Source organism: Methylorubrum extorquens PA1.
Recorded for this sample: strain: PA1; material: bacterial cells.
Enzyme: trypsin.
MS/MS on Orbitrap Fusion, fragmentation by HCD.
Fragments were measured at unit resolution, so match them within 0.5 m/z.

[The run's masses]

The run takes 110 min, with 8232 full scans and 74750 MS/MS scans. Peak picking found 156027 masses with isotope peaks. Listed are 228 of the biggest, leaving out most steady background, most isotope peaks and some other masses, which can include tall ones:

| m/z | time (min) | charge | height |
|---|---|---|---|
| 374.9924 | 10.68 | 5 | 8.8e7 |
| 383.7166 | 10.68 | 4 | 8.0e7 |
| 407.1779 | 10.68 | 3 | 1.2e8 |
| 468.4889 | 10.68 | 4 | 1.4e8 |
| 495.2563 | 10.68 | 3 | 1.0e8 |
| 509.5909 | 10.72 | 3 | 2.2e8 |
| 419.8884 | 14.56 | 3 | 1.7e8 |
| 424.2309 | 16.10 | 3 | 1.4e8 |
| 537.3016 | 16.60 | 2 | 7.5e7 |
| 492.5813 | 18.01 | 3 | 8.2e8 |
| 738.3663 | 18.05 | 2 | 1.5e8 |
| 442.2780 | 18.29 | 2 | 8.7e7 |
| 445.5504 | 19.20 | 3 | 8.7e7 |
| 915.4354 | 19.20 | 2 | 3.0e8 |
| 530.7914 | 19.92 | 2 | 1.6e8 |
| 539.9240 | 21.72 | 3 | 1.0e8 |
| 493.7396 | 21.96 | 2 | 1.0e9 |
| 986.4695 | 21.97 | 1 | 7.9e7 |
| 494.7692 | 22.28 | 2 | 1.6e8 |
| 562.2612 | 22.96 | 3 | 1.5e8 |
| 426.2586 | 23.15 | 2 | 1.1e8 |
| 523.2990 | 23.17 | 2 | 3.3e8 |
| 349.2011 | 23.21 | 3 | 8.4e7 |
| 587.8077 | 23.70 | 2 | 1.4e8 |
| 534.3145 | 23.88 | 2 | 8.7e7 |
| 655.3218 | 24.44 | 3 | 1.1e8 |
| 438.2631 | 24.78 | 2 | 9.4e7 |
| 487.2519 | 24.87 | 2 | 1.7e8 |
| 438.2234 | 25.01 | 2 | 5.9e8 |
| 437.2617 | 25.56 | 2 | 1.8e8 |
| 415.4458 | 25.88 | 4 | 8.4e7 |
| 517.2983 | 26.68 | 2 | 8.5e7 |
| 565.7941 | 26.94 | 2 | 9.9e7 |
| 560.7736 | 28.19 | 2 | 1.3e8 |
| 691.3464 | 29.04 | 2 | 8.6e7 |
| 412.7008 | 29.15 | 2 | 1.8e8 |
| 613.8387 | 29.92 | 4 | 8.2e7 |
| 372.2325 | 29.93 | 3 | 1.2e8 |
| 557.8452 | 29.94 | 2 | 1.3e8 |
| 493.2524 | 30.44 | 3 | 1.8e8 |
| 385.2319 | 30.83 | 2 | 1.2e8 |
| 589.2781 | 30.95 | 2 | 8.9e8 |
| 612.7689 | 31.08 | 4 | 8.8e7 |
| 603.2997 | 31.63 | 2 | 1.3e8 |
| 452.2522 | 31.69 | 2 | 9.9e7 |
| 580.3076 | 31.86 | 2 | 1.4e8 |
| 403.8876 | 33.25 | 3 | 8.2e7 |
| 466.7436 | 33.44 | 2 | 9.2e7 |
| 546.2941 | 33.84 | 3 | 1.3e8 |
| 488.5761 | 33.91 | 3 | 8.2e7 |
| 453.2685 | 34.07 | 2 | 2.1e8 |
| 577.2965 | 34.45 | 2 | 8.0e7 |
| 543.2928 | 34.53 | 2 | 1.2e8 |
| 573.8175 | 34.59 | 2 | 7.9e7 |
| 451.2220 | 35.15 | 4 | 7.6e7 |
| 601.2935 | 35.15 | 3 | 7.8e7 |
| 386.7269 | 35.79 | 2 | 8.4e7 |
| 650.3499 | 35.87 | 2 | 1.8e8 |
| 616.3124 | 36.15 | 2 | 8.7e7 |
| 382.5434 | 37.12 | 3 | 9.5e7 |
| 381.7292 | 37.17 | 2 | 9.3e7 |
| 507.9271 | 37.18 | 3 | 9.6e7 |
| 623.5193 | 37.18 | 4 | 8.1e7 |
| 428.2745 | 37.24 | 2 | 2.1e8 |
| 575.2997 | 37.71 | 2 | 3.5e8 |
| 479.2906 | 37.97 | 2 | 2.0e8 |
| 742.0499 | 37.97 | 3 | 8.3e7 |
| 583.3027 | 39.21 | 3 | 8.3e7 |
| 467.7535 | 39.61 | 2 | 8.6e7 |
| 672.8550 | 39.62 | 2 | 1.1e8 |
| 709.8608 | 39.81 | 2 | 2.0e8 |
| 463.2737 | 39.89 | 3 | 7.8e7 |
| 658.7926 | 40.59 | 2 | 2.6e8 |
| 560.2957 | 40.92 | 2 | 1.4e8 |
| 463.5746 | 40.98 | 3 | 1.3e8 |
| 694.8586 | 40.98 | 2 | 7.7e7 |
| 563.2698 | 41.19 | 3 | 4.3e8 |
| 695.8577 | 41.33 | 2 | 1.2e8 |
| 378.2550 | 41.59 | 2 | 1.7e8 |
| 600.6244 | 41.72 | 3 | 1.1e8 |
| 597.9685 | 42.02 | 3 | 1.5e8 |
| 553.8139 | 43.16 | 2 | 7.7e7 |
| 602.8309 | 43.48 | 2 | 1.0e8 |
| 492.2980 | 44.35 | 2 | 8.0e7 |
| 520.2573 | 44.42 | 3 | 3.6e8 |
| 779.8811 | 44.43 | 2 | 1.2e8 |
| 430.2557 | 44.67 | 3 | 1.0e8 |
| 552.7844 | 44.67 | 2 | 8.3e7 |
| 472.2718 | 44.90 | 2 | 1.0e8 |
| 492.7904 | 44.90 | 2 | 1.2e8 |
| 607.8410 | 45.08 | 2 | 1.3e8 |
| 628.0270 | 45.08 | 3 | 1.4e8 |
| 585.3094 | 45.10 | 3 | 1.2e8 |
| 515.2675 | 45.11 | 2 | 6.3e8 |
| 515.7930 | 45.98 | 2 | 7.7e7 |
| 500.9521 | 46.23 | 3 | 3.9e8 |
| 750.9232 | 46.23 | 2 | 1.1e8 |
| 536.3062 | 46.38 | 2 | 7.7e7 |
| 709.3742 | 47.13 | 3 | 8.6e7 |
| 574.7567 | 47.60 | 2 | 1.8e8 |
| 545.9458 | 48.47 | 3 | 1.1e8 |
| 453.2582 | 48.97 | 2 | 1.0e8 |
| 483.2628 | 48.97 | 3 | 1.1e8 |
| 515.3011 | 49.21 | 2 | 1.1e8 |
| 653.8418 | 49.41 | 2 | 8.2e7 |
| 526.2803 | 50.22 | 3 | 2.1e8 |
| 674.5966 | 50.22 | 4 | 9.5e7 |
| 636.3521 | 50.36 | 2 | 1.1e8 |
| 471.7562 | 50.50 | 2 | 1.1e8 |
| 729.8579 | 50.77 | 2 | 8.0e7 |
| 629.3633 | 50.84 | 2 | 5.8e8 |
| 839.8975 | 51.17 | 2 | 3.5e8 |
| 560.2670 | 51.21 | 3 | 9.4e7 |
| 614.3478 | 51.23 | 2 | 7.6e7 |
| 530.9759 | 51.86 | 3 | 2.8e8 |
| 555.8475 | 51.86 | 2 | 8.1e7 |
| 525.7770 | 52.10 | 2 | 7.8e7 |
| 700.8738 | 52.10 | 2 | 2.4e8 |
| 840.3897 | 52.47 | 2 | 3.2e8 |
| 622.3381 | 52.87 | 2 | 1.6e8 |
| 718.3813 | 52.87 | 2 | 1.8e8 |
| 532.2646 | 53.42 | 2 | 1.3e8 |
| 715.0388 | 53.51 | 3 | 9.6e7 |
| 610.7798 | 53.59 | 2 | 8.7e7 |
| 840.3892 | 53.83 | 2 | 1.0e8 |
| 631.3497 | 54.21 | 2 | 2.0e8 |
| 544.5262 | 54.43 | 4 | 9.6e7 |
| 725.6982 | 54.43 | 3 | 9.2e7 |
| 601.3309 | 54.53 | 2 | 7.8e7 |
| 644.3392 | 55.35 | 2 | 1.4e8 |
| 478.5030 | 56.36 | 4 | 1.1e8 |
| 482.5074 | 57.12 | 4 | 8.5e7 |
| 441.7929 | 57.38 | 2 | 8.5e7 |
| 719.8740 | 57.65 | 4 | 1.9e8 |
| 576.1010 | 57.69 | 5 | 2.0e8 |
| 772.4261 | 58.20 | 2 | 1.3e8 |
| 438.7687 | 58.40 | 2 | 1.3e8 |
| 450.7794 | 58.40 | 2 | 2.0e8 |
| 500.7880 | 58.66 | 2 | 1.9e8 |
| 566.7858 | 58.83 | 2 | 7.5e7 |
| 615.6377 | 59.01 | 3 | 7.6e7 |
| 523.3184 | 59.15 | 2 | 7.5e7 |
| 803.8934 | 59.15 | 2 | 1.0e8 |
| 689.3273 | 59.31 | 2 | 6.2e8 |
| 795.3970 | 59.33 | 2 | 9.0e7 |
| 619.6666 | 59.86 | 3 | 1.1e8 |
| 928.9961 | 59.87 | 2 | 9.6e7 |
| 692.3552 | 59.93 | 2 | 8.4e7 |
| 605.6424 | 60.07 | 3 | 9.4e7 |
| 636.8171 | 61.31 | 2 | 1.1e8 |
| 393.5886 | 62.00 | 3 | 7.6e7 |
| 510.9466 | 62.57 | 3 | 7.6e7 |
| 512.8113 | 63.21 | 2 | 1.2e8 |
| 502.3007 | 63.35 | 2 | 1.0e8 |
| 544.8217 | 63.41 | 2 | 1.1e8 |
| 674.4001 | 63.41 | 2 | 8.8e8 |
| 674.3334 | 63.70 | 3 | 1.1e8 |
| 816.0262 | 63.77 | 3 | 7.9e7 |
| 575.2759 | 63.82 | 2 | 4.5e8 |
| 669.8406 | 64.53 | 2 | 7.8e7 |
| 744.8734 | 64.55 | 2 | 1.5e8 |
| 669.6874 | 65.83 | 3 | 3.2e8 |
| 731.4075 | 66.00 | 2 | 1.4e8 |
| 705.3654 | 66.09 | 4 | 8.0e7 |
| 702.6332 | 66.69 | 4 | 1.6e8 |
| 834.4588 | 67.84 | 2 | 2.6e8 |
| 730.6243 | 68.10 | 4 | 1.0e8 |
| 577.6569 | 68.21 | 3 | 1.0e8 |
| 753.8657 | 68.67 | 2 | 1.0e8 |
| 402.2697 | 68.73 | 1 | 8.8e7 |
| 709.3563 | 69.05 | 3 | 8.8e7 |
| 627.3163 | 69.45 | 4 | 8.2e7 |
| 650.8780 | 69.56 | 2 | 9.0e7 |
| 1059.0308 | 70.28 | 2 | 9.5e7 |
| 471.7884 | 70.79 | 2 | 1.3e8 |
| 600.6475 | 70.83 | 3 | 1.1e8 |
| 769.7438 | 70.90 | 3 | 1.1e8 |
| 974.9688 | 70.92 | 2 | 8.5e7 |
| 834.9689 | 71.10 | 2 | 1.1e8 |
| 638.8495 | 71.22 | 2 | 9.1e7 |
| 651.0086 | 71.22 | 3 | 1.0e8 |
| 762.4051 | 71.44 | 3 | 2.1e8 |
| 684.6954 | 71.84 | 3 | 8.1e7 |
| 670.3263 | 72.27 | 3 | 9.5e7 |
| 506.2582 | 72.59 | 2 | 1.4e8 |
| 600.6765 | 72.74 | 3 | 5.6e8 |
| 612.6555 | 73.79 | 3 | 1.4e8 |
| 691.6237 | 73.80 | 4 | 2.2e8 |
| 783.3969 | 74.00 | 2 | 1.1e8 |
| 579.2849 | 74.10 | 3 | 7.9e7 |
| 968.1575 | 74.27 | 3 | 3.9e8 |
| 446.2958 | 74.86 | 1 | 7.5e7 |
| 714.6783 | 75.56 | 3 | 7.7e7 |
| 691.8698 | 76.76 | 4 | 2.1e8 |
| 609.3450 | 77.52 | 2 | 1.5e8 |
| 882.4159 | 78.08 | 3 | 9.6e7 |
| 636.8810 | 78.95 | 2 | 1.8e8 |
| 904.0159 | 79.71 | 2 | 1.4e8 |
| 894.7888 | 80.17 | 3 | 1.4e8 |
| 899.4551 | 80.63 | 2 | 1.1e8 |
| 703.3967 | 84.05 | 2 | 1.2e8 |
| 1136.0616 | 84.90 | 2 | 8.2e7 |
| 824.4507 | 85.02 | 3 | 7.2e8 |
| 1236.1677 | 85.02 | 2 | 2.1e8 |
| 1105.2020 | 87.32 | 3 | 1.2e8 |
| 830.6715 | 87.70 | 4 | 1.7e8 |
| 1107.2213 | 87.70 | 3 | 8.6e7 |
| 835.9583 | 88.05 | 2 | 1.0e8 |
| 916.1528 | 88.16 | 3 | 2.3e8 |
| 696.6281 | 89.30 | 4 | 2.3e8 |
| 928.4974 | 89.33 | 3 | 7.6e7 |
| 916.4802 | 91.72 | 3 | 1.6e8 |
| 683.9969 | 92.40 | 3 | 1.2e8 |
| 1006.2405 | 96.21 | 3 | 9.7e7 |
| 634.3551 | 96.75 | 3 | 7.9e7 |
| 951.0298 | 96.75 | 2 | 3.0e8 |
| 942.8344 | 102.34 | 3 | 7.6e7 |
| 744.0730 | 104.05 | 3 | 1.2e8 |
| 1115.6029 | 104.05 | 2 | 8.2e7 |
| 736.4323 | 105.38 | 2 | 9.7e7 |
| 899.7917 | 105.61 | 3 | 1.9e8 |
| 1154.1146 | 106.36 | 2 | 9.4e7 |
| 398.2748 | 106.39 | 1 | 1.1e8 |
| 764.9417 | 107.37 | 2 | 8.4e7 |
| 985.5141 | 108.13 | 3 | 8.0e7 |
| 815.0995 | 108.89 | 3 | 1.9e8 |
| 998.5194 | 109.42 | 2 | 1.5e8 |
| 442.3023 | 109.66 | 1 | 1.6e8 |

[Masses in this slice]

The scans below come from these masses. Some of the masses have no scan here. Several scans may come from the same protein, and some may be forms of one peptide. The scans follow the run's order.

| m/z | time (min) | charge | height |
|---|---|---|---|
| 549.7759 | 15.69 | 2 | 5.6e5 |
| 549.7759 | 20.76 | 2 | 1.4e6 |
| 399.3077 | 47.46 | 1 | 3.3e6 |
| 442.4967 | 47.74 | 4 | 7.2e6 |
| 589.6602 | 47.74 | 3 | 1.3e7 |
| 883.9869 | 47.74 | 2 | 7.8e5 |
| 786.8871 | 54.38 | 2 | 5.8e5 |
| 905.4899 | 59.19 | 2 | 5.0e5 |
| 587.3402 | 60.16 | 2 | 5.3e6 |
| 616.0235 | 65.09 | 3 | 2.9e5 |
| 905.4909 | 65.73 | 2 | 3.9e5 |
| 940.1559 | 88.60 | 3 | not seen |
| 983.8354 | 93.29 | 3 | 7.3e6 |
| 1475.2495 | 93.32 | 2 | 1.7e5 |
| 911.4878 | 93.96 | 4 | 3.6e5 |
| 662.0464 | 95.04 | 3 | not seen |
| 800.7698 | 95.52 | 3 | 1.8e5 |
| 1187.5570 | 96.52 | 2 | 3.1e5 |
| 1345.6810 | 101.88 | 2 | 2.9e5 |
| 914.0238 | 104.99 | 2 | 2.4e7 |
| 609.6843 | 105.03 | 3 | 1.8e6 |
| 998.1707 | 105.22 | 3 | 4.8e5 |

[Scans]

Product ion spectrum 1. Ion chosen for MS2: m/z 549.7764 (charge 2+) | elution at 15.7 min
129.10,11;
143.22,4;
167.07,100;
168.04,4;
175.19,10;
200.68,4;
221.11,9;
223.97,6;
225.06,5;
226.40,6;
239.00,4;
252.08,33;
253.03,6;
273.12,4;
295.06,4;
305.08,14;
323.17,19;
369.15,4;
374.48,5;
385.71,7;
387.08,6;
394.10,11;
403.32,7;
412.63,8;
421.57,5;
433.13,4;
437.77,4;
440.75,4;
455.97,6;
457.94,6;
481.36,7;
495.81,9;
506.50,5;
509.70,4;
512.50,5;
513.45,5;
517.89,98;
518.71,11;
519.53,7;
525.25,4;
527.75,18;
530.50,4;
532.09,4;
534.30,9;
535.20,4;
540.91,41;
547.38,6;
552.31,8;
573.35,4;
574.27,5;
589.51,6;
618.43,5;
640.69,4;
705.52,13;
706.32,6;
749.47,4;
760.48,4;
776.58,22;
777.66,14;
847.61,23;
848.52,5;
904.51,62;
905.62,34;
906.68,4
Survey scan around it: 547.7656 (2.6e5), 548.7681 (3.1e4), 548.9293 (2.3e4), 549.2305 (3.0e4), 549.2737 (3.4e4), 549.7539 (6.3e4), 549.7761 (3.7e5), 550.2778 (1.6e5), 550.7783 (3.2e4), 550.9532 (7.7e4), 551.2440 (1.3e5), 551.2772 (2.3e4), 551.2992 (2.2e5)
Proposed peptide: (+57.02)-HGAASAPQFR
Posterior probability: 90%
Lower-ranked matches: nothing close
Source protein: Large ribosomal subunit protein uL4 (rplD, A9W4Q2, Methylorubrum extorquens)
Ion assignments:
175.19,y1 +R
547.38,y4 +PQF
618.43,y5 +A
705.52,y6 +S
776.58,y7 +A
847.61,y8 +A
904.51,y9 +G
252.08,b2 +(+57.02)-HG
323.17,b3 +A
394.10,b4 +A
481.36,b5 +S
552.31,b6 +A
534.30,b6-H2O
760.48,b8-NH3
167.07,a1
749.47,a8
305.08,b3-H2O or y2-NH3
540.91,precursor-H2O^2+
535.20,b6-H2O 13C
848.52,y8 13C
905.62,y9 13C

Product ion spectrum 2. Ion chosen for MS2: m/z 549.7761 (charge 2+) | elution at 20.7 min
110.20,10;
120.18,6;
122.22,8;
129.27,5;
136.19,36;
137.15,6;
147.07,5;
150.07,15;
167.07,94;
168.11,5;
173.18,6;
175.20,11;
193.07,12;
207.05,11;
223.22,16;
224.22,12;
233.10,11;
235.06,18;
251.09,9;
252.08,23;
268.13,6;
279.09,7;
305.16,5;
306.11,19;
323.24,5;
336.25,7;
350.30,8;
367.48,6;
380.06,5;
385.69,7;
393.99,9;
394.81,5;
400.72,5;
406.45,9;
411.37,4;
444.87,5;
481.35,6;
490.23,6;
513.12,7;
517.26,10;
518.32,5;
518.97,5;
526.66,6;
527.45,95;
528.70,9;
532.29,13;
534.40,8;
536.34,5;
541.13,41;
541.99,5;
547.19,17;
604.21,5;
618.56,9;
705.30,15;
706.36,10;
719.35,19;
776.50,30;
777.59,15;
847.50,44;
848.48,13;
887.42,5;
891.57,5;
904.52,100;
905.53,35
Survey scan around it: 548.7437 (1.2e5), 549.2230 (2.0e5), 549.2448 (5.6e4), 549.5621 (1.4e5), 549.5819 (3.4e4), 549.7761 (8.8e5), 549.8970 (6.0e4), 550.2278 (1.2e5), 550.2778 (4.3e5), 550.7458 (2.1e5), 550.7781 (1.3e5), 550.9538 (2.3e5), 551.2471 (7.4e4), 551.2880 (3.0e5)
The same precursor as scan 1, but 5 min later. The peaks in common include scan 1's b5, y1, y4, y5, y6, y7, y8 and y9.
Proposed peptide: (+57.02)-HGAASAPQFR
Posterior probability: 85%
Lower-ranked matches: another sequence or form - 15%
Source protein: Large ribosomal subunit protein uL4 (rplD, A9W4Q2, Methylorubrum extorquens)
Ion assignments:
175.20,y1 +R
547.19,y4 +PQF
618.56,y5 +A
705.30,y6 +S
776.50,y7 +A
847.50,y8 +A
904.52,y9 +G
252.08,b2 +(+57.02)-HG
323.24,b3 +A
393.99,b4 +A
481.35,b5 +S
887.42,y9-NH3
534.40,b6-H2O
167.07,a1
541.13,precursor-H2O^2+
110.20,imm(H)
120.18,imm(F)
777.59,y7 13C
848.48,y8 13C
905.53,y9 13C

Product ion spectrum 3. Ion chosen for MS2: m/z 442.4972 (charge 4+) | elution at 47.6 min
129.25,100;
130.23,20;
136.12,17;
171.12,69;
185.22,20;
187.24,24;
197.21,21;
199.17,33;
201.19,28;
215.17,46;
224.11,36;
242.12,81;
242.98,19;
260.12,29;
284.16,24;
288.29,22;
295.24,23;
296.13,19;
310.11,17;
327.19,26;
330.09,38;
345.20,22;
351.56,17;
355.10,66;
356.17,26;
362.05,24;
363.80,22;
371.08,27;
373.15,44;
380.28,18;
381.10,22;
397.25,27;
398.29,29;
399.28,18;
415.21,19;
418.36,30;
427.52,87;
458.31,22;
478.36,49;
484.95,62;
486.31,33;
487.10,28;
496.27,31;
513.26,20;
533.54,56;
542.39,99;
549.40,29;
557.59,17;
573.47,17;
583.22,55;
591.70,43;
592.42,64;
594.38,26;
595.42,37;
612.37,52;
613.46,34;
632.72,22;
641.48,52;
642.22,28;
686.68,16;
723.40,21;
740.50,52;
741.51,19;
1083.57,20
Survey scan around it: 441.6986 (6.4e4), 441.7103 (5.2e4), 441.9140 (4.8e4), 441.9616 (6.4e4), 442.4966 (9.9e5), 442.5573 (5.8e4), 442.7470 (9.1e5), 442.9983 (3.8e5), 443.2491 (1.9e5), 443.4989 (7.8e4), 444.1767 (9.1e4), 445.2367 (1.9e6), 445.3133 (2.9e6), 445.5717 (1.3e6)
Proposed peptide: ASTLIVVDDIKVDNHK
Posterior probability: 99%
Lower-ranked matches: nothing close
Source protein: Large ribosomal subunit protein uL4 (rplD, A9W4Q2, Methylorubrum extorquens)
Ion assignments:
284.16,y2 +HK
398.29,y3 +N
513.26,y4 +D
612.37,y5 +V
740.50,y6 +K
427.52,y7^2+ +I
484.95,y8^2+ +D
1083.57,y9 +D
542.39,y9^2+
591.70,y10^2+ +V
641.48,y11^2+ +V
260.12,b3 +AST
373.15,b4 +L
486.31,b5 +I
380.28,y3-H2O
594.38,y5-H2O
723.40,y6-NH3
242.12,b3-H2O
741.51,y6 13C

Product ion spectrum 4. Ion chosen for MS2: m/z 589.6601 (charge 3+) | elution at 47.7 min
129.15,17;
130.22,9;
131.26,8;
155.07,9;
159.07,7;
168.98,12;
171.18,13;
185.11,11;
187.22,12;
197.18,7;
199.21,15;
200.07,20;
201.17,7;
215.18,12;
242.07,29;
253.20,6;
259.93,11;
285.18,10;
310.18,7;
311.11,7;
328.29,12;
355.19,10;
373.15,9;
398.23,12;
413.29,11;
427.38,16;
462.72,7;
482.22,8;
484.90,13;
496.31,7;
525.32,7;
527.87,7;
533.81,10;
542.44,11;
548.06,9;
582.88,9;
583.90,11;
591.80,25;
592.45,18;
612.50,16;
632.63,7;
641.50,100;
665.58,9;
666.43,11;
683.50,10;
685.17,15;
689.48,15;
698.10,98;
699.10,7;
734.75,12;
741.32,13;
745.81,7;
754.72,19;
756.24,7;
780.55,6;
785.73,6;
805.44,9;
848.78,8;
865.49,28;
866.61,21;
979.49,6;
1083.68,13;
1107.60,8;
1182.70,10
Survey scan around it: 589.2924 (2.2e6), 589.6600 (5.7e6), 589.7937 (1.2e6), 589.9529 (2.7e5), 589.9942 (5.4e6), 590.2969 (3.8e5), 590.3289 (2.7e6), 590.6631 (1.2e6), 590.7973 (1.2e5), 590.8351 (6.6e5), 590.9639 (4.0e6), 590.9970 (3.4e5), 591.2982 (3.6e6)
The same neutral mass as scan 3, at another charge and at about the same time. The peaks in common include scan 3's y3, y5, y7^2+, y8^2+, y9, y9^2+, y10^2+ and y11^2+.
Proposed peptide: ASTLIVVDDIKVDNHK
Posterior probability: 99%
Lower-ranked matches: nothing close
Source protein: Large ribosomal subunit protein uL4 (rplD, A9W4Q2, Methylorubrum extorquens)
Ion assignments:
398.23,y3 +NHK
612.50,y5 +VD
427.38,y7^2+ +IK
484.90,y8^2+ +D
1083.68,y9 +D
542.44,y9^2+
1182.70,y10 +V
591.80,y10^2+
641.50,y11^2+ +V
698.10,y12^2+ +I
754.72,y13^2+ +L
805.44,y14^2+ +T
848.78,y15^2+ +S
159.07,b2 +AS
373.15,b4 +TL
129.15,y1-H2O
496.31,y4-NH3
632.63,y11-H2O^2+
666.43,b7-H2O
583.90,precursor-H2O^3+

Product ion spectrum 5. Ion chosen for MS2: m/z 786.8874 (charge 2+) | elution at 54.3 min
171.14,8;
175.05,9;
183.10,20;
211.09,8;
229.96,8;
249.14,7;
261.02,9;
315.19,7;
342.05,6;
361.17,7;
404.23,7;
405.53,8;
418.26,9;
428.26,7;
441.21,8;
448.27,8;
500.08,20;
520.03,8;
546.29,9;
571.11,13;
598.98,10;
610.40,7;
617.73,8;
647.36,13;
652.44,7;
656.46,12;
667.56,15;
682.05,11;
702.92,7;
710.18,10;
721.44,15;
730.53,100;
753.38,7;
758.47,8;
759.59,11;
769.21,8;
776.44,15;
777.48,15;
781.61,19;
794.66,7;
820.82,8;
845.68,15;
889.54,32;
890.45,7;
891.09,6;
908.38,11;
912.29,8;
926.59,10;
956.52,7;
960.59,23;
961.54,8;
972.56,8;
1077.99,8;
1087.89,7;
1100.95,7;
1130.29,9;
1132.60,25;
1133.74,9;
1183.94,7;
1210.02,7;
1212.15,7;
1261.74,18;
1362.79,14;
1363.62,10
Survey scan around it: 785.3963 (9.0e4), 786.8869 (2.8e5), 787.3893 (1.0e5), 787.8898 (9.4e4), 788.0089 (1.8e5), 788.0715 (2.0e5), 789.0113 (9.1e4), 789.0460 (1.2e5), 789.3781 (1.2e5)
Proposed peptide: IPTEGDAIETQGWR
Posterior probability: 99%
Lower-ranked matches: nothing close
Source protein: HlyC/CorC family transporter (KEC54_12545, A0AAX3WPU1, Methylorubrum extorquens)
Ion assignments:
361.17,y2 +WR
418.26,y3 +G
546.29,y4 +Q
647.36,y5 +T
776.44,y6 +E
889.54,y7 +I
960.59,y8 +A
1132.60,y10 +GD
1261.74,y11 +E
1362.79,y12 +T
682.05,y12^2+
730.53,y13^2+ +P
211.09,b2 +IP
441.21,b4 +TE
926.59,b9
758.47,y6-H2O
721.44,y13-H2O^2+
183.10,a2
656.46,a7
890.45,y7 13C
961.54,y8 13C
1133.74,y10 13C
1363.62,y12 13C

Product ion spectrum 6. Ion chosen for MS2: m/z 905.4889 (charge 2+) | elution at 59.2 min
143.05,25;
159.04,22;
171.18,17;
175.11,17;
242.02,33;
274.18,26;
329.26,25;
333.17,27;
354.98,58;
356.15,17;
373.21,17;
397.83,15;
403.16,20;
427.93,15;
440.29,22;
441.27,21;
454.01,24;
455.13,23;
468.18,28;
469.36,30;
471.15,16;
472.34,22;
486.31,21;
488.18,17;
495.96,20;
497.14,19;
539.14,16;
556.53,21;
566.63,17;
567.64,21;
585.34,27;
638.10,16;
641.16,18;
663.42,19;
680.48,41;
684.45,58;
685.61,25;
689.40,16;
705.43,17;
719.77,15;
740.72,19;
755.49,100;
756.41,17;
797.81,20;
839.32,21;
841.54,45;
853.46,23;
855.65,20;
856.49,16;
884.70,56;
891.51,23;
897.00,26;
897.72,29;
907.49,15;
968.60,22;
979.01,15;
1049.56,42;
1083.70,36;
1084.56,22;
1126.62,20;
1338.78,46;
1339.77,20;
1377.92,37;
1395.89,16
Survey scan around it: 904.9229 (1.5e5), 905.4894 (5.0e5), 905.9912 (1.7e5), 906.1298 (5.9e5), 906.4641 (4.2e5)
Proposed peptide: no peptide assigned

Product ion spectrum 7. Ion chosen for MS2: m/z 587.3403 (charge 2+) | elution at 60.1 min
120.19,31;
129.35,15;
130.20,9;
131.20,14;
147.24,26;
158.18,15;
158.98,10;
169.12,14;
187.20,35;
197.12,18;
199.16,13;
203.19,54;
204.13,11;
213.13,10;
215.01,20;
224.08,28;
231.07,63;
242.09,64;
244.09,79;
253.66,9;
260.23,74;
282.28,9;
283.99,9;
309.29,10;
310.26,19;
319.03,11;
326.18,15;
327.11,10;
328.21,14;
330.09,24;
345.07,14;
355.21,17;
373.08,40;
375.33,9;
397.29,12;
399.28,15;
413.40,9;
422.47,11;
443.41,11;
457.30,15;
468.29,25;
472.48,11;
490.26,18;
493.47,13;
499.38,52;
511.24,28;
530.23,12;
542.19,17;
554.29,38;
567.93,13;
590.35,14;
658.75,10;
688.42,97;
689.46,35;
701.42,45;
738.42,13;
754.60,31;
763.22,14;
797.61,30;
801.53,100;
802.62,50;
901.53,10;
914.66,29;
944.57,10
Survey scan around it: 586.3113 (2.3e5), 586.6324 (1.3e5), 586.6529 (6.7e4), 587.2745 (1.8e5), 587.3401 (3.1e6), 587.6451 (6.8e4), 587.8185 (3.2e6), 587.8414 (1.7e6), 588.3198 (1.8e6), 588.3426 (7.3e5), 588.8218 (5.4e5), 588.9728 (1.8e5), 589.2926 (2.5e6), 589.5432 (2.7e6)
Proposed peptide: ASTLIVVDDIK
Posterior probability: 99%
Lower-ranked matches: nothing close
Source protein: Large ribosomal subunit protein uL4 (rplD, A9W4Q2, Methylorubrum extorquens)
Ion assignments:
147.24,y1 +K
375.33,y3 +DI
490.26,y4 +D
688.42,y6 +VV
801.53,y7 +I
914.66,y8 +L
242.09,b3-H2O
355.21,b4-H2O
468.29,b5-H2O
131.20,a2
260.23,y2 or b3
689.46,y6 13C
802.62,y7 13C

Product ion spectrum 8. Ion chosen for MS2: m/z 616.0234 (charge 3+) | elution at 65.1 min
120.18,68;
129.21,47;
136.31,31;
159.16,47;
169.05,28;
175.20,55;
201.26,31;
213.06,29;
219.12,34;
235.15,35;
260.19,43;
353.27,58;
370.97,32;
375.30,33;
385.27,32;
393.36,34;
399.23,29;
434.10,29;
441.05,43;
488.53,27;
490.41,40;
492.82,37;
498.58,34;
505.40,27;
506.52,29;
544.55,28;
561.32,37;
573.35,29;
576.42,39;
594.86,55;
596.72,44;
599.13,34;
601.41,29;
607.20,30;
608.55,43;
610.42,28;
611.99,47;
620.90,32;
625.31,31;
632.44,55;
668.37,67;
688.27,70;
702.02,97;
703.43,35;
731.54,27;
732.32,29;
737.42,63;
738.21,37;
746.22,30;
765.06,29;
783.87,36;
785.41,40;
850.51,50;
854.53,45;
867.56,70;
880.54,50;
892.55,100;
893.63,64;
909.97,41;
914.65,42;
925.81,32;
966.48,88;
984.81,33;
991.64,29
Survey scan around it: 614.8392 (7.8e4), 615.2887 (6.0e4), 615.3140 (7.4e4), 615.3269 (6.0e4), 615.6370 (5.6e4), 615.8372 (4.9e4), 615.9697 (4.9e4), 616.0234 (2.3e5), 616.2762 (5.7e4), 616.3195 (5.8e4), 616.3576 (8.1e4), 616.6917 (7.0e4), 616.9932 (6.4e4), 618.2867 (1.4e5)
Proposed peptide: no confident match

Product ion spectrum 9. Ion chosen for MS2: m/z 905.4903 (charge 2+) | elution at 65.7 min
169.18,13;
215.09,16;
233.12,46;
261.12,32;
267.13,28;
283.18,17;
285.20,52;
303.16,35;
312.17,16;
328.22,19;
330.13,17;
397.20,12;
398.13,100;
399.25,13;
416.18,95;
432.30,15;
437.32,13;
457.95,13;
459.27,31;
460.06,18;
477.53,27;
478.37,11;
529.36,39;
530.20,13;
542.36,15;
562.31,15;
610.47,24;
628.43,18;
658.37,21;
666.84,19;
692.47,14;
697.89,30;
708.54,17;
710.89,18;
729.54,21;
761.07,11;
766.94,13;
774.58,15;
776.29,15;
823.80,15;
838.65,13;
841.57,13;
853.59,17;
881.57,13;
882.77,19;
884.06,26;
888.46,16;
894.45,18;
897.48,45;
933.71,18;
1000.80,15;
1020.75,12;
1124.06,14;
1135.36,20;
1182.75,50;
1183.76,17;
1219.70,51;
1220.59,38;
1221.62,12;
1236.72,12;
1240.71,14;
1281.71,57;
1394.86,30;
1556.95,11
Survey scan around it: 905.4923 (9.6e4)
Proposed peptide: (+43.01)-ASTLIVVDDIKVDNHK
Posterior probability: 40%
Lower-ranked matches: another sequence or form - 60%
Source protein: Large ribosomal subunit protein uL4 (rplD, A9W4Q2, Methylorubrum extorquens), if the peptide is right
Ion assignments:
398.13,y3 +NHK
853.59,y7
542.36,y9^2+ +DD
1182.75,y10 +V
1281.71,y11 +V
1394.86,y12 +I
697.89,y12^2+
303.16,b3 +(+43.01)-AST
416.18,b4 +L
529.36,b5 +I
628.43,b6 +V
267.13,y2-NH3
285.20,b3-H2O
610.47,b6-H2O
399.25,y3 13C
530.20,b5 13C
1183.76,y10 13C

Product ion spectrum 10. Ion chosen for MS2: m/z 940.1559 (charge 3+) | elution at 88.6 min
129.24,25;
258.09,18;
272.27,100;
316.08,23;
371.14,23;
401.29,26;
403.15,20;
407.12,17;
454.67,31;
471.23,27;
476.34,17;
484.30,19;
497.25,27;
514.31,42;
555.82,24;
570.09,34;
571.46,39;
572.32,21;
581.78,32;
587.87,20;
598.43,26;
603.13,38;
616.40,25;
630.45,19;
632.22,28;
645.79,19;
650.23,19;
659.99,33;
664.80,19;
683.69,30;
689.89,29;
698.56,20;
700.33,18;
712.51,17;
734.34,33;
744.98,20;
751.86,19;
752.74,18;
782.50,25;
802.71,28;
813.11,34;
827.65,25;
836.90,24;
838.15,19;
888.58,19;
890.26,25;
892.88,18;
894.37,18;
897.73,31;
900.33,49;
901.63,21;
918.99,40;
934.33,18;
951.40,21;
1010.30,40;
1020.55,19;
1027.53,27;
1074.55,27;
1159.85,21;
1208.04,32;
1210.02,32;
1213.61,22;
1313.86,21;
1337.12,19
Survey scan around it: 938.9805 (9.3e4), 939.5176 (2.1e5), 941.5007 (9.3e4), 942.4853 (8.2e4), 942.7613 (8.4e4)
Proposed peptide: KLDITTLDGGSAGSVELNEAIYGLEPR
Posterior probability: 85%
Lower-ranked matches: another sequence or form - 15%
Source protein: Large ribosomal subunit protein uL4 (rplD, A9W4Q2, Methylorubrum extorquens)
Ion assignments:
272.27,y2 +PR
401.29,y3 +E
514.31,y4 +L
734.34,y6 +YG
751.86,y13^2+
900.33,b8
1210.02,b24^2+
497.25,y4-NH3
901.63,y8-NH3
1313.86,b26-H2O^2+
571.46,y5 or b5
951.40,b19^2+ or y19-H2O^2+
934.33,precursor-H2O^3+

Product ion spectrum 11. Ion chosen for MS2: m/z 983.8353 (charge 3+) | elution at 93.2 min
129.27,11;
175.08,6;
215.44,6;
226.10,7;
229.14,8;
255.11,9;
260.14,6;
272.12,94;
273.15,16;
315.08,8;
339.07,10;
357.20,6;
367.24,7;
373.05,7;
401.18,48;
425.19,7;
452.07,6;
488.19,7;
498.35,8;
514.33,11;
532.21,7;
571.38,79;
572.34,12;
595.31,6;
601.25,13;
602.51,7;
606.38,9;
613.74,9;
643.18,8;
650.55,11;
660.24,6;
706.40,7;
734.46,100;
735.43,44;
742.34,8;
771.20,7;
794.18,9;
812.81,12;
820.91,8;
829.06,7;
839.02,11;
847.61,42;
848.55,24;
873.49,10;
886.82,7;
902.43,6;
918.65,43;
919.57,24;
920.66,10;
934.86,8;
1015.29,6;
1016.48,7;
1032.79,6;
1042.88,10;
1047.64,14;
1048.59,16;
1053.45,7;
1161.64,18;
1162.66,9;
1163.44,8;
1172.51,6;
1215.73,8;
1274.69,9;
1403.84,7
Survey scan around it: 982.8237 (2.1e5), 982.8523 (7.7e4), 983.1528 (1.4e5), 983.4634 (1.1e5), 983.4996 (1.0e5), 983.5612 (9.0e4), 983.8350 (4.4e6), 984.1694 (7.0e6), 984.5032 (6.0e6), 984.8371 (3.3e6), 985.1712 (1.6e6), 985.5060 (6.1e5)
Relative to scan 10, the neutral mass is about 131.04 Da heavier. Recurring here: that scan's y2, y3, y4 and y6.
Proposed peptide: MKLDITTLDGGSAGSVELNEAIYGLEPR
Posterior probability: 99%
Lower-ranked matches: nothing close
Source protein: Large ribosomal subunit protein uL4 (rplD, A9W4Q2, Methylorubrum extorquens)
Ion assignments:
175.08,y1 +R
272.12,y2 +P
401.18,y3 +E
514.33,y4 +L
571.38,y5 +G
734.46,y6 +Y
847.61,y7 +I
918.65,y8 +A
1047.64,y9 +E
1161.64,y10 +N
1274.69,y11 +L
1403.84,y12 +E
260.14,b2 +MK
488.19,b4 +LD
601.25,b5 +I
1016.48,b20^2+
255.11,y2-NH3
1215.73,b12-NH3
572.34,y5 13C
735.43,y6 13C
848.55,y7 13C
919.57,y8 13C
1162.66,y10 13C

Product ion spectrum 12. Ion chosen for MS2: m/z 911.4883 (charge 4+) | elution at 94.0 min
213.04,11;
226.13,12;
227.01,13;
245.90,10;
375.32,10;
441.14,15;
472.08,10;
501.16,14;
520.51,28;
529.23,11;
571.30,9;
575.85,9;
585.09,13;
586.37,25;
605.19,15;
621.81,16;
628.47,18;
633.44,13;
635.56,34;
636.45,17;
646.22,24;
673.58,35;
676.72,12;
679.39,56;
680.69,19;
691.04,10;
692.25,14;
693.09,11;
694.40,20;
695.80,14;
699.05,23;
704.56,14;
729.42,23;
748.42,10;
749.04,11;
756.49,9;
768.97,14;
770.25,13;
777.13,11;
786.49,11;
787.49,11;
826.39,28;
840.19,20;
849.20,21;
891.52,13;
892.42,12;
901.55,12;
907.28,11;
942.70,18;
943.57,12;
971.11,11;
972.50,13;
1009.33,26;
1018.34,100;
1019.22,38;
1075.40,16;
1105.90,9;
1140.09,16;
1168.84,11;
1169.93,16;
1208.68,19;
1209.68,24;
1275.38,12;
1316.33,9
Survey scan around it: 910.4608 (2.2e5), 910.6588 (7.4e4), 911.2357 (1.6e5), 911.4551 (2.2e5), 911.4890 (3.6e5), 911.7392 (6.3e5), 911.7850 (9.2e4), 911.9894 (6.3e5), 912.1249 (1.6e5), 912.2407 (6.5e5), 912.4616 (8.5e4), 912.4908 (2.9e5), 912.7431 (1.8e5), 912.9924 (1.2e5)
Proposed peptide: LLPTTRPYLLPMVLPQLC(+57.02)EGAAPSGAHIVEWGR
Posterior probability: 90%
Lower-ranked matches: nothing close
Source protein: Acyl-homoserine-lactone synthase (KEC54_25910, A0AAX3WDN6, Methylorubrum extorquens)
Ion assignments:
646.22,y5
1208.68,y11
704.56,y14^2+ +GAA
768.97,y15^2+ +E
849.20,y16^2+ +C(+57.02)
1018.34,y19^2+ +PQL
679.39,y19^3+
942.70,b8
472.08,b8^2+
1168.84,b10 +LL
585.09,b10^2+
633.44,b11^2+ +P
699.05,b12^2+ +M
748.42,b13^2+ +V
529.23,y4-H2O
628.47,y5-H2O
907.28,precursor-H2O^4+
943.57,b8 13C

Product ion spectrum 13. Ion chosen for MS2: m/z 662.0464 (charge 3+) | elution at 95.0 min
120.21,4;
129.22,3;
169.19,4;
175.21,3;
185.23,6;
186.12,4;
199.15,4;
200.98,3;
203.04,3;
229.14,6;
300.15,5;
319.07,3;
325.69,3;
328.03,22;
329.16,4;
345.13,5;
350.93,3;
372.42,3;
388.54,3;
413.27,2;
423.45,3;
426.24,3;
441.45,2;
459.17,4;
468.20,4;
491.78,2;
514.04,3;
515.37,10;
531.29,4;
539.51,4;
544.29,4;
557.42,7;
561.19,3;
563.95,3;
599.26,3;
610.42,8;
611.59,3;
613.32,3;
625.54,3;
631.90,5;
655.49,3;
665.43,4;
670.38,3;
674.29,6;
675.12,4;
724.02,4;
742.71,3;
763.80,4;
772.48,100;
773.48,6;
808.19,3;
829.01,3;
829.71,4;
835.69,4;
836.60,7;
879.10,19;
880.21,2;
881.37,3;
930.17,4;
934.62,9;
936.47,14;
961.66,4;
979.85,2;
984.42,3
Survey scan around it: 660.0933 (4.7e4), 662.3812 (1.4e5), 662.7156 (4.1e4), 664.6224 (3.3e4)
Proposed peptide: IDVLPVQGIN(+0.98)VYDILRR
Posterior probability: 98%
Lower-ranked matches: nothing close
Source protein: Large ribosomal subunit protein uL4 (rplD, A9W4Q2, Methylorubrum extorquens)
Ion assignments:
175.21,y1 +R
557.42,y4 +ILR
934.62,y7 +VYD
610.42,y10^2+ +GIN(+0.98)
724.02,y12^2+ +VQ
772.48,y13^2+ +P
515.37,y13^3+
829.01,y14^2+ +L
936.47,y16^2+ +DV
229.14,b2 +ID
328.03,b3 +V

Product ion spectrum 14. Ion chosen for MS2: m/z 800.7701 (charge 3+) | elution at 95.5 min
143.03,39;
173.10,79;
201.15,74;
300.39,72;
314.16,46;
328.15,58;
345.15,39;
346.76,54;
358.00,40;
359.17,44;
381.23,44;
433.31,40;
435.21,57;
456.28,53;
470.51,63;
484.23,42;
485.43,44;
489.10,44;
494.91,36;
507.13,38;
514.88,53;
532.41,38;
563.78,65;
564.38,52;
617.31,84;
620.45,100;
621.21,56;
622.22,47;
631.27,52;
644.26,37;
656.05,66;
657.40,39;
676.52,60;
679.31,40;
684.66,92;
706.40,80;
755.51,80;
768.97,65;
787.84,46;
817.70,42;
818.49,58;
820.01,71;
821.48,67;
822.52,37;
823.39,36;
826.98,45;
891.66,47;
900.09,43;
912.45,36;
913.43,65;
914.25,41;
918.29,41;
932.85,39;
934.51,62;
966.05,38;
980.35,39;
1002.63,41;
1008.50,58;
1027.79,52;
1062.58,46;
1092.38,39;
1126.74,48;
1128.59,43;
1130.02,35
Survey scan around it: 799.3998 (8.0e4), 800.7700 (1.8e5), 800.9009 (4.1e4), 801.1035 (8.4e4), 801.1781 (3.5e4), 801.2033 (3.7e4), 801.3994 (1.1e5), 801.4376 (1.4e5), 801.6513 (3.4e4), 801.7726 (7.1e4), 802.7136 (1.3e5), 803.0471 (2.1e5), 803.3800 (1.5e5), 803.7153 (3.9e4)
Proposed peptide: unknown

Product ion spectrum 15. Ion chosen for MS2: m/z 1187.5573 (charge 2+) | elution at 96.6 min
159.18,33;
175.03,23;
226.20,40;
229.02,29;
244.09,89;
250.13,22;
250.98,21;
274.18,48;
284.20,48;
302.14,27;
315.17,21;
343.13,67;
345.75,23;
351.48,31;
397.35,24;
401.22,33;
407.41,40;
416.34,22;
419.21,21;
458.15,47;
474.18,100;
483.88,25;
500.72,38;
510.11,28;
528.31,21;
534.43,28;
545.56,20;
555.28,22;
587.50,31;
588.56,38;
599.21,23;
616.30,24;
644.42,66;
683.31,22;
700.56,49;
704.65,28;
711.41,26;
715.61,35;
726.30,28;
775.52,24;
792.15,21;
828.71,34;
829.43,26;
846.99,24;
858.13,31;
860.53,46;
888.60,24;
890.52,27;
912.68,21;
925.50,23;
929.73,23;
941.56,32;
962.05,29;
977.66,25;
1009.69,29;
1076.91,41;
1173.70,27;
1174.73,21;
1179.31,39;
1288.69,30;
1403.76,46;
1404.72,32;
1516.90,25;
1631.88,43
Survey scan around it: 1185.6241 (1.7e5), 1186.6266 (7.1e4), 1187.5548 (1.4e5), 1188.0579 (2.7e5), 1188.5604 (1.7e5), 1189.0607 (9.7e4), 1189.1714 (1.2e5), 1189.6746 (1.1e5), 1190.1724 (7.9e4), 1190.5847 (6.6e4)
Proposed peptide: NEVDWVDLDDSQEEIIEAVR
Posterior probability: 99%
Lower-ranked matches: nothing close
Source protein: HlyC/CorC family transporter (KEC54_12545, A0AAX3WPU1, Methylorubrum extorquens)
Ion assignments:
175.03,y1 +R
274.18,y2 +V
474.18,y4 +EA
700.56,y6 +II
829.43,y7 +E
1173.70,y10 +SQE
1288.69,y11 +D
1403.76,y12 +D
1516.90,y13 +L
1631.88,y14 +D
244.09,b2 +NE
343.13,b3 +V
458.15,b4 +D
644.42,b5 +W
858.13,b7 +VD
683.31,y6-NH3
226.20,b2-H2O
726.30,b6-NH3
315.17,a3
616.30,a5
587.50,y5 or y10^2+
159.18,imm(W)
1174.73,y10 13C
1404.72,y12 13C

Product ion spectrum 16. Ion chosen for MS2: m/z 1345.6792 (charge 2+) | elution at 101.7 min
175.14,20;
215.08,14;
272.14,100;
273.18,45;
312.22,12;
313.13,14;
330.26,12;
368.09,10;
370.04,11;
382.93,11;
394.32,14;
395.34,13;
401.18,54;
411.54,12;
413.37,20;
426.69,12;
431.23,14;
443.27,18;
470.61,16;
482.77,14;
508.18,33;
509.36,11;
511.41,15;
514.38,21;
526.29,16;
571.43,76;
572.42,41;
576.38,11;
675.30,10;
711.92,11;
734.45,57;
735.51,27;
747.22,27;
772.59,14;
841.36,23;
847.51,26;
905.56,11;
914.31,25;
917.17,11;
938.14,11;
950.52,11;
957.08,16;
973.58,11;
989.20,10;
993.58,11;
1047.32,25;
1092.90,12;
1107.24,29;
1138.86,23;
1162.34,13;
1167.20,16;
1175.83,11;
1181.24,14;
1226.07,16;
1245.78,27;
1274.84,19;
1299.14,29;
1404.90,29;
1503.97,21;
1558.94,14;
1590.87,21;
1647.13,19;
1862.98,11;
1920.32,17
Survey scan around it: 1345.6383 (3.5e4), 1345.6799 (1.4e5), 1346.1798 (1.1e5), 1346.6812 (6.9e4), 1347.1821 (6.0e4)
Relative to scan 10, the neutral mass is about 128.10 Da lighter. The peaks in common include scan 10's y2, y3, y4 and y6. Moved by the same mass: scan 10's b8 to 772.59 (b7 here).
Proposed peptide: LDITTLDGGSAGSVELNEAIYGLEPR
Posterior probability: 95%
Lower-ranked matches: nothing close
Source protein: Large ribosomal subunit protein uL4 (rplD, A9W4Q2, Methylorubrum extorquens)
Ion assignments:
175.14,y1 +R
272.14,y2 +P
401.18,y3 +E
514.38,y4 +L
571.43,y5 +G
734.45,y6 +Y
847.51,y7 +I
1274.84,y11
1647.13,y15
443.27,b4
772.59,b7 +TLD
973.58,b10 +GGS
526.29,b5-H2O
735.51,y6 13C

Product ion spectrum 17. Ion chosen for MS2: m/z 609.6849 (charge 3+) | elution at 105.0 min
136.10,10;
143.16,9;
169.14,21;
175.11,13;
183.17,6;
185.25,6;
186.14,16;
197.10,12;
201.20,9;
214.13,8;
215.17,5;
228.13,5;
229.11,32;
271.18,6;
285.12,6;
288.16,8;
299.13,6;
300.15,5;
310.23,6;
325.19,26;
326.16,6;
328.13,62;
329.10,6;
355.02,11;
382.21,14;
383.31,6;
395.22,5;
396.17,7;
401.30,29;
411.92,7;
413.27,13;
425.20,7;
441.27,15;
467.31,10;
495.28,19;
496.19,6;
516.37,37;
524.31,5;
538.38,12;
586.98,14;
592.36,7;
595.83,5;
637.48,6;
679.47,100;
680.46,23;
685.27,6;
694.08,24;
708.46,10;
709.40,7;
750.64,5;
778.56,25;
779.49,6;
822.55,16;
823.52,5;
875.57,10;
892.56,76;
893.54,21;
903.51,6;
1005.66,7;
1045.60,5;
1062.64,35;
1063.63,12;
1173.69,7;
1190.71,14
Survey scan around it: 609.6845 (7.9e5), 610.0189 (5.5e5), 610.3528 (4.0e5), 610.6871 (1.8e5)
Compared with scan 13, this peptide measures about 157.08 Da lighter. The peaks in common include that scan's b2, b3 and y1. Moved by the same mass, divided by the ion's charge: that scan's y13^2+ to 694.08 (y12^2+ here), y14^2+ to 750.64 (y13^2+ here).
Proposed peptide: IDVLPVQGINVYDILR
Posterior probability: 99%
Lower-ranked matches: nothing close
Source protein: Large ribosomal subunit protein uL4 (rplD, A9W4Q2, Methylorubrum extorquens)
Ion assignments:
175.11,y1 +R
288.16,y2 +L
401.30,y3 +I
516.37,y4 +D
679.47,y5 +Y
778.56,y6 +V
892.56,y7 +N
1005.66,y8 +I
1062.64,y9 +G
1190.71,y10 +Q
595.83,y10^2+
694.08,y12^2+ +PV
750.64,y13^2+ +L
229.11,b2 +ID
328.13,b3 +V
441.27,b4 +L
538.38,b5 +P
637.48,b6 +V
822.55,b8 +QG
411.92,b8^2+
271.18,y2-NH3
875.57,y7-NH3
1045.60,y9-NH3
1173.69,y10-NH3
586.98,y10-H2O^2+
310.23,b3-H2O
201.20,a2 or y3^2+
136.10,imm(Y)
680.46,y5 13C
779.49,y6 13C
823.52,b8 13C
893.54,y7 13C
1063.63,y9 13C

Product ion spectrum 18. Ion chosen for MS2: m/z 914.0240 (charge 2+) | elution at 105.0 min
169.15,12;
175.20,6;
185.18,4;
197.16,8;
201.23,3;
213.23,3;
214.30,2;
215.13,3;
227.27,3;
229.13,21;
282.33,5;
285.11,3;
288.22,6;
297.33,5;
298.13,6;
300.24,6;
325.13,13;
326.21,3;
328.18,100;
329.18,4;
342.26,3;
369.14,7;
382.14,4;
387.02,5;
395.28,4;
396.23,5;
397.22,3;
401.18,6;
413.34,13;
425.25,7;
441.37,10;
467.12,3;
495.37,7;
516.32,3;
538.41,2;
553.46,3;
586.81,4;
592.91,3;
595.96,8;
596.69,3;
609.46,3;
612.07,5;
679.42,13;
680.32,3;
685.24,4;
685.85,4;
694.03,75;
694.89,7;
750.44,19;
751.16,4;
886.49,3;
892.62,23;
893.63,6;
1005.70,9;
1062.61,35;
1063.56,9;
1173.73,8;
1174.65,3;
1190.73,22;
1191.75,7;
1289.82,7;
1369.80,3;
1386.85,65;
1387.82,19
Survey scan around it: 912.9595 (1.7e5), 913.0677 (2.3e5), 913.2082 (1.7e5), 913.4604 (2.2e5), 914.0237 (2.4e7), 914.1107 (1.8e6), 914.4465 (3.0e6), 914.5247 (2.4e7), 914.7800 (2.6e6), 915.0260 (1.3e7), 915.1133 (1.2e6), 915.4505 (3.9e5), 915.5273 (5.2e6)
The same neutral mass as scan 17, at another charge and at about the same time. The peaks in common include scan 17's y5, y7, y8, y9, y10, y10^2+, y12^2+ and y13^2+.
Proposed peptide: IDVLPVQGINVYDILR
Posterior probability: 99%
Lower-ranked matches: nothing close
Source protein: Large ribosomal subunit protein uL4 (rplD, A9W4Q2, Methylorubrum extorquens)
Ion assignments:
175.20,y1 +R
288.22,y2 +L
516.32,y4 +DI
679.42,y5 +Y
892.62,y7 +NV
1005.70,y8 +I
1062.61,y9 +G
1190.73,y10 +Q
595.96,y10^2+
1289.82,y11 +V
1386.85,y12 +P
694.03,y12^2+
750.44,y13^2+ +L
229.13,b2 +ID
328.18,b3 +V
441.37,b4 +L
538.41,b5 +P
1173.73,y10-NH3
1369.80,y12-NH3
201.23,a2
300.24,a3
413.34,a4
609.46,a6
680.32,y5 13C
893.63,y7 13C
1063.56,y9 13C
1174.65,y10-NH3 13C
1191.75,y10 13C
1387.82,y12 13C

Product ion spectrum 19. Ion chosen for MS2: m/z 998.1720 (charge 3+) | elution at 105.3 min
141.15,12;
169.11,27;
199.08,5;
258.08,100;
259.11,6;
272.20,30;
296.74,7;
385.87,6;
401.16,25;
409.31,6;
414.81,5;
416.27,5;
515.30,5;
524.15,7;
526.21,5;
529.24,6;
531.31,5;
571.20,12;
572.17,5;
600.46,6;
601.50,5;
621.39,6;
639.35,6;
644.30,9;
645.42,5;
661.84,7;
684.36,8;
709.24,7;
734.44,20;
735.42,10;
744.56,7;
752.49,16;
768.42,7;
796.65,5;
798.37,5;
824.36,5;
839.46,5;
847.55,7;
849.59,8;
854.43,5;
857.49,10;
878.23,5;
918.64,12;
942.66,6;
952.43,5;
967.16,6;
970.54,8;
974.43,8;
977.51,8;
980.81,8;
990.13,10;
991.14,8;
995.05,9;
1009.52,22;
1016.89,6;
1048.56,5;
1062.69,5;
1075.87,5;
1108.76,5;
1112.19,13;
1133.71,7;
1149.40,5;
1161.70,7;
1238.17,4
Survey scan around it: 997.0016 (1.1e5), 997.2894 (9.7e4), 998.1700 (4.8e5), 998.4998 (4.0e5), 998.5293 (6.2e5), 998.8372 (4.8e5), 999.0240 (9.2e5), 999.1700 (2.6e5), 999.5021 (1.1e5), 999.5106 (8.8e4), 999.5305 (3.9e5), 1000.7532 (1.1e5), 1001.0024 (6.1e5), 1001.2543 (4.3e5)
Proposed peptide: (+43.01)-MKLDITTLDGGSAGSVELNEAIYGLEPR
Posterior probability: 20%
Lower-ranked matches: MK(+43.01)LDITTLDGGSAGSVELNEAIYGLEPR - 15%; another sequence or form - 65%
Source protein: Large ribosomal subunit protein uL4 (rplD, A9W4Q2, Methylorubrum extorquens), if the peptide is right
Ion assignments for the leading candidate:
272.20,y2 +PR
401.16,y3 +E
258.08,y4^2+ +L
571.20,y5 +G
734.44,y6 +Y
847.55,y7 +I
918.64,y8 +A
1161.70,y10 +NE
416.27,b3 +(+43.01)-MKL
531.31,b4 +D
644.30,b5 +I
572.17,y5 13C
735.42,y6 13C

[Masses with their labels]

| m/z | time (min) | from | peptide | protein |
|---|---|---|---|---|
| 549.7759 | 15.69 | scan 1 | (+57.02)-HGAASAPQFR | rplD |
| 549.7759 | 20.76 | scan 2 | (+57.02)-HGAASAPQFR | rplD |
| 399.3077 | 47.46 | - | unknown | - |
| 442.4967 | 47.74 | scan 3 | ASTLIVVDDIKVDNHK | rplD |
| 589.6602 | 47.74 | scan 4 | ASTLIVVDDIKVDNHK | rplD |
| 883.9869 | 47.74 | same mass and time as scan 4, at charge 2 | ASTLIVVDDIKVDNHK | rplD |
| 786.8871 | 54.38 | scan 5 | IPTEGDAIETQGWR | HlyC/CorC family transporter (A0AAX3WPU1) |
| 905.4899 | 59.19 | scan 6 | unknown | - |
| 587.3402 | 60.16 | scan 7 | ASTLIVVDDIK | rplD |
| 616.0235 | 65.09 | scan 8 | unknown | - |
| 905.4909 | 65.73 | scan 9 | (+43.01)-ASTLIVVDDIKVDNHK (only a guess) | rplD, if the peptide is right |
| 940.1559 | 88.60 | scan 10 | KLDITTLDGGSAGSVELNEAIYGLEPR | rplD |
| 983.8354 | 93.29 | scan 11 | MKLDITTLDGGSAGSVELNEAIYGLEPR | rplD |
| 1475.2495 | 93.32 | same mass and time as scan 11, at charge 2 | MKLDITTLDGGSAGSVELNEAIYGLEPR | rplD |
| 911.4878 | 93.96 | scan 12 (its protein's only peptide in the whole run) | LLPTTRPYLLPMVLPQLC(+57.02)EGAAPSGAHIVEWGR | Acyl-homoserine-lactone synthase (A0AAX3WDN6) (rests on one peptide) |
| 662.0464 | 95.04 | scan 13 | IDVLPVQGIN(+0.98)VYDILRR | rplD |
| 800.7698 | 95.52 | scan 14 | unknown | - |
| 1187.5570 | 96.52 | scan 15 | NEVDWVDLDDSQEEIIEAVR | HlyC/CorC family transporter (A0AAX3WPU1) |
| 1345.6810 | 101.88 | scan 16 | LDITTLDGGSAGSVELNEAIYGLEPR | rplD |
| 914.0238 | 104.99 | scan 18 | IDVLPVQGINVYDILR | rplD |
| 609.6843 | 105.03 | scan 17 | IDVLPVQGINVYDILR | rplD |
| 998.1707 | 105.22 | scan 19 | (+43.01)-MKLDITTLDGGSAGSVELNEAIYGLEPR (only a guess) | rplD, if the peptide is right |

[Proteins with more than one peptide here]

- Scans 1, 2, 3, 4, 7, 10, 11, 13, 16, 17 and 18: 8 peptides of Large ribosomal subunit protein uL4 (rplD, A9W4Q2, Methylorubrum extorquens). These scans cover residues 1-28, 74-83, 119-134 and 172-188 of its 206 residues. Scans 9 and 19 may belong here too.
- Scans 5 and 15: 2 peptides of HlyC/CorC family transporter (KEC54_12545, A0AAX3WPU1, Methylorubrum extorquens). These scans cover residues 232-251 and 403-416 of its 438 residues.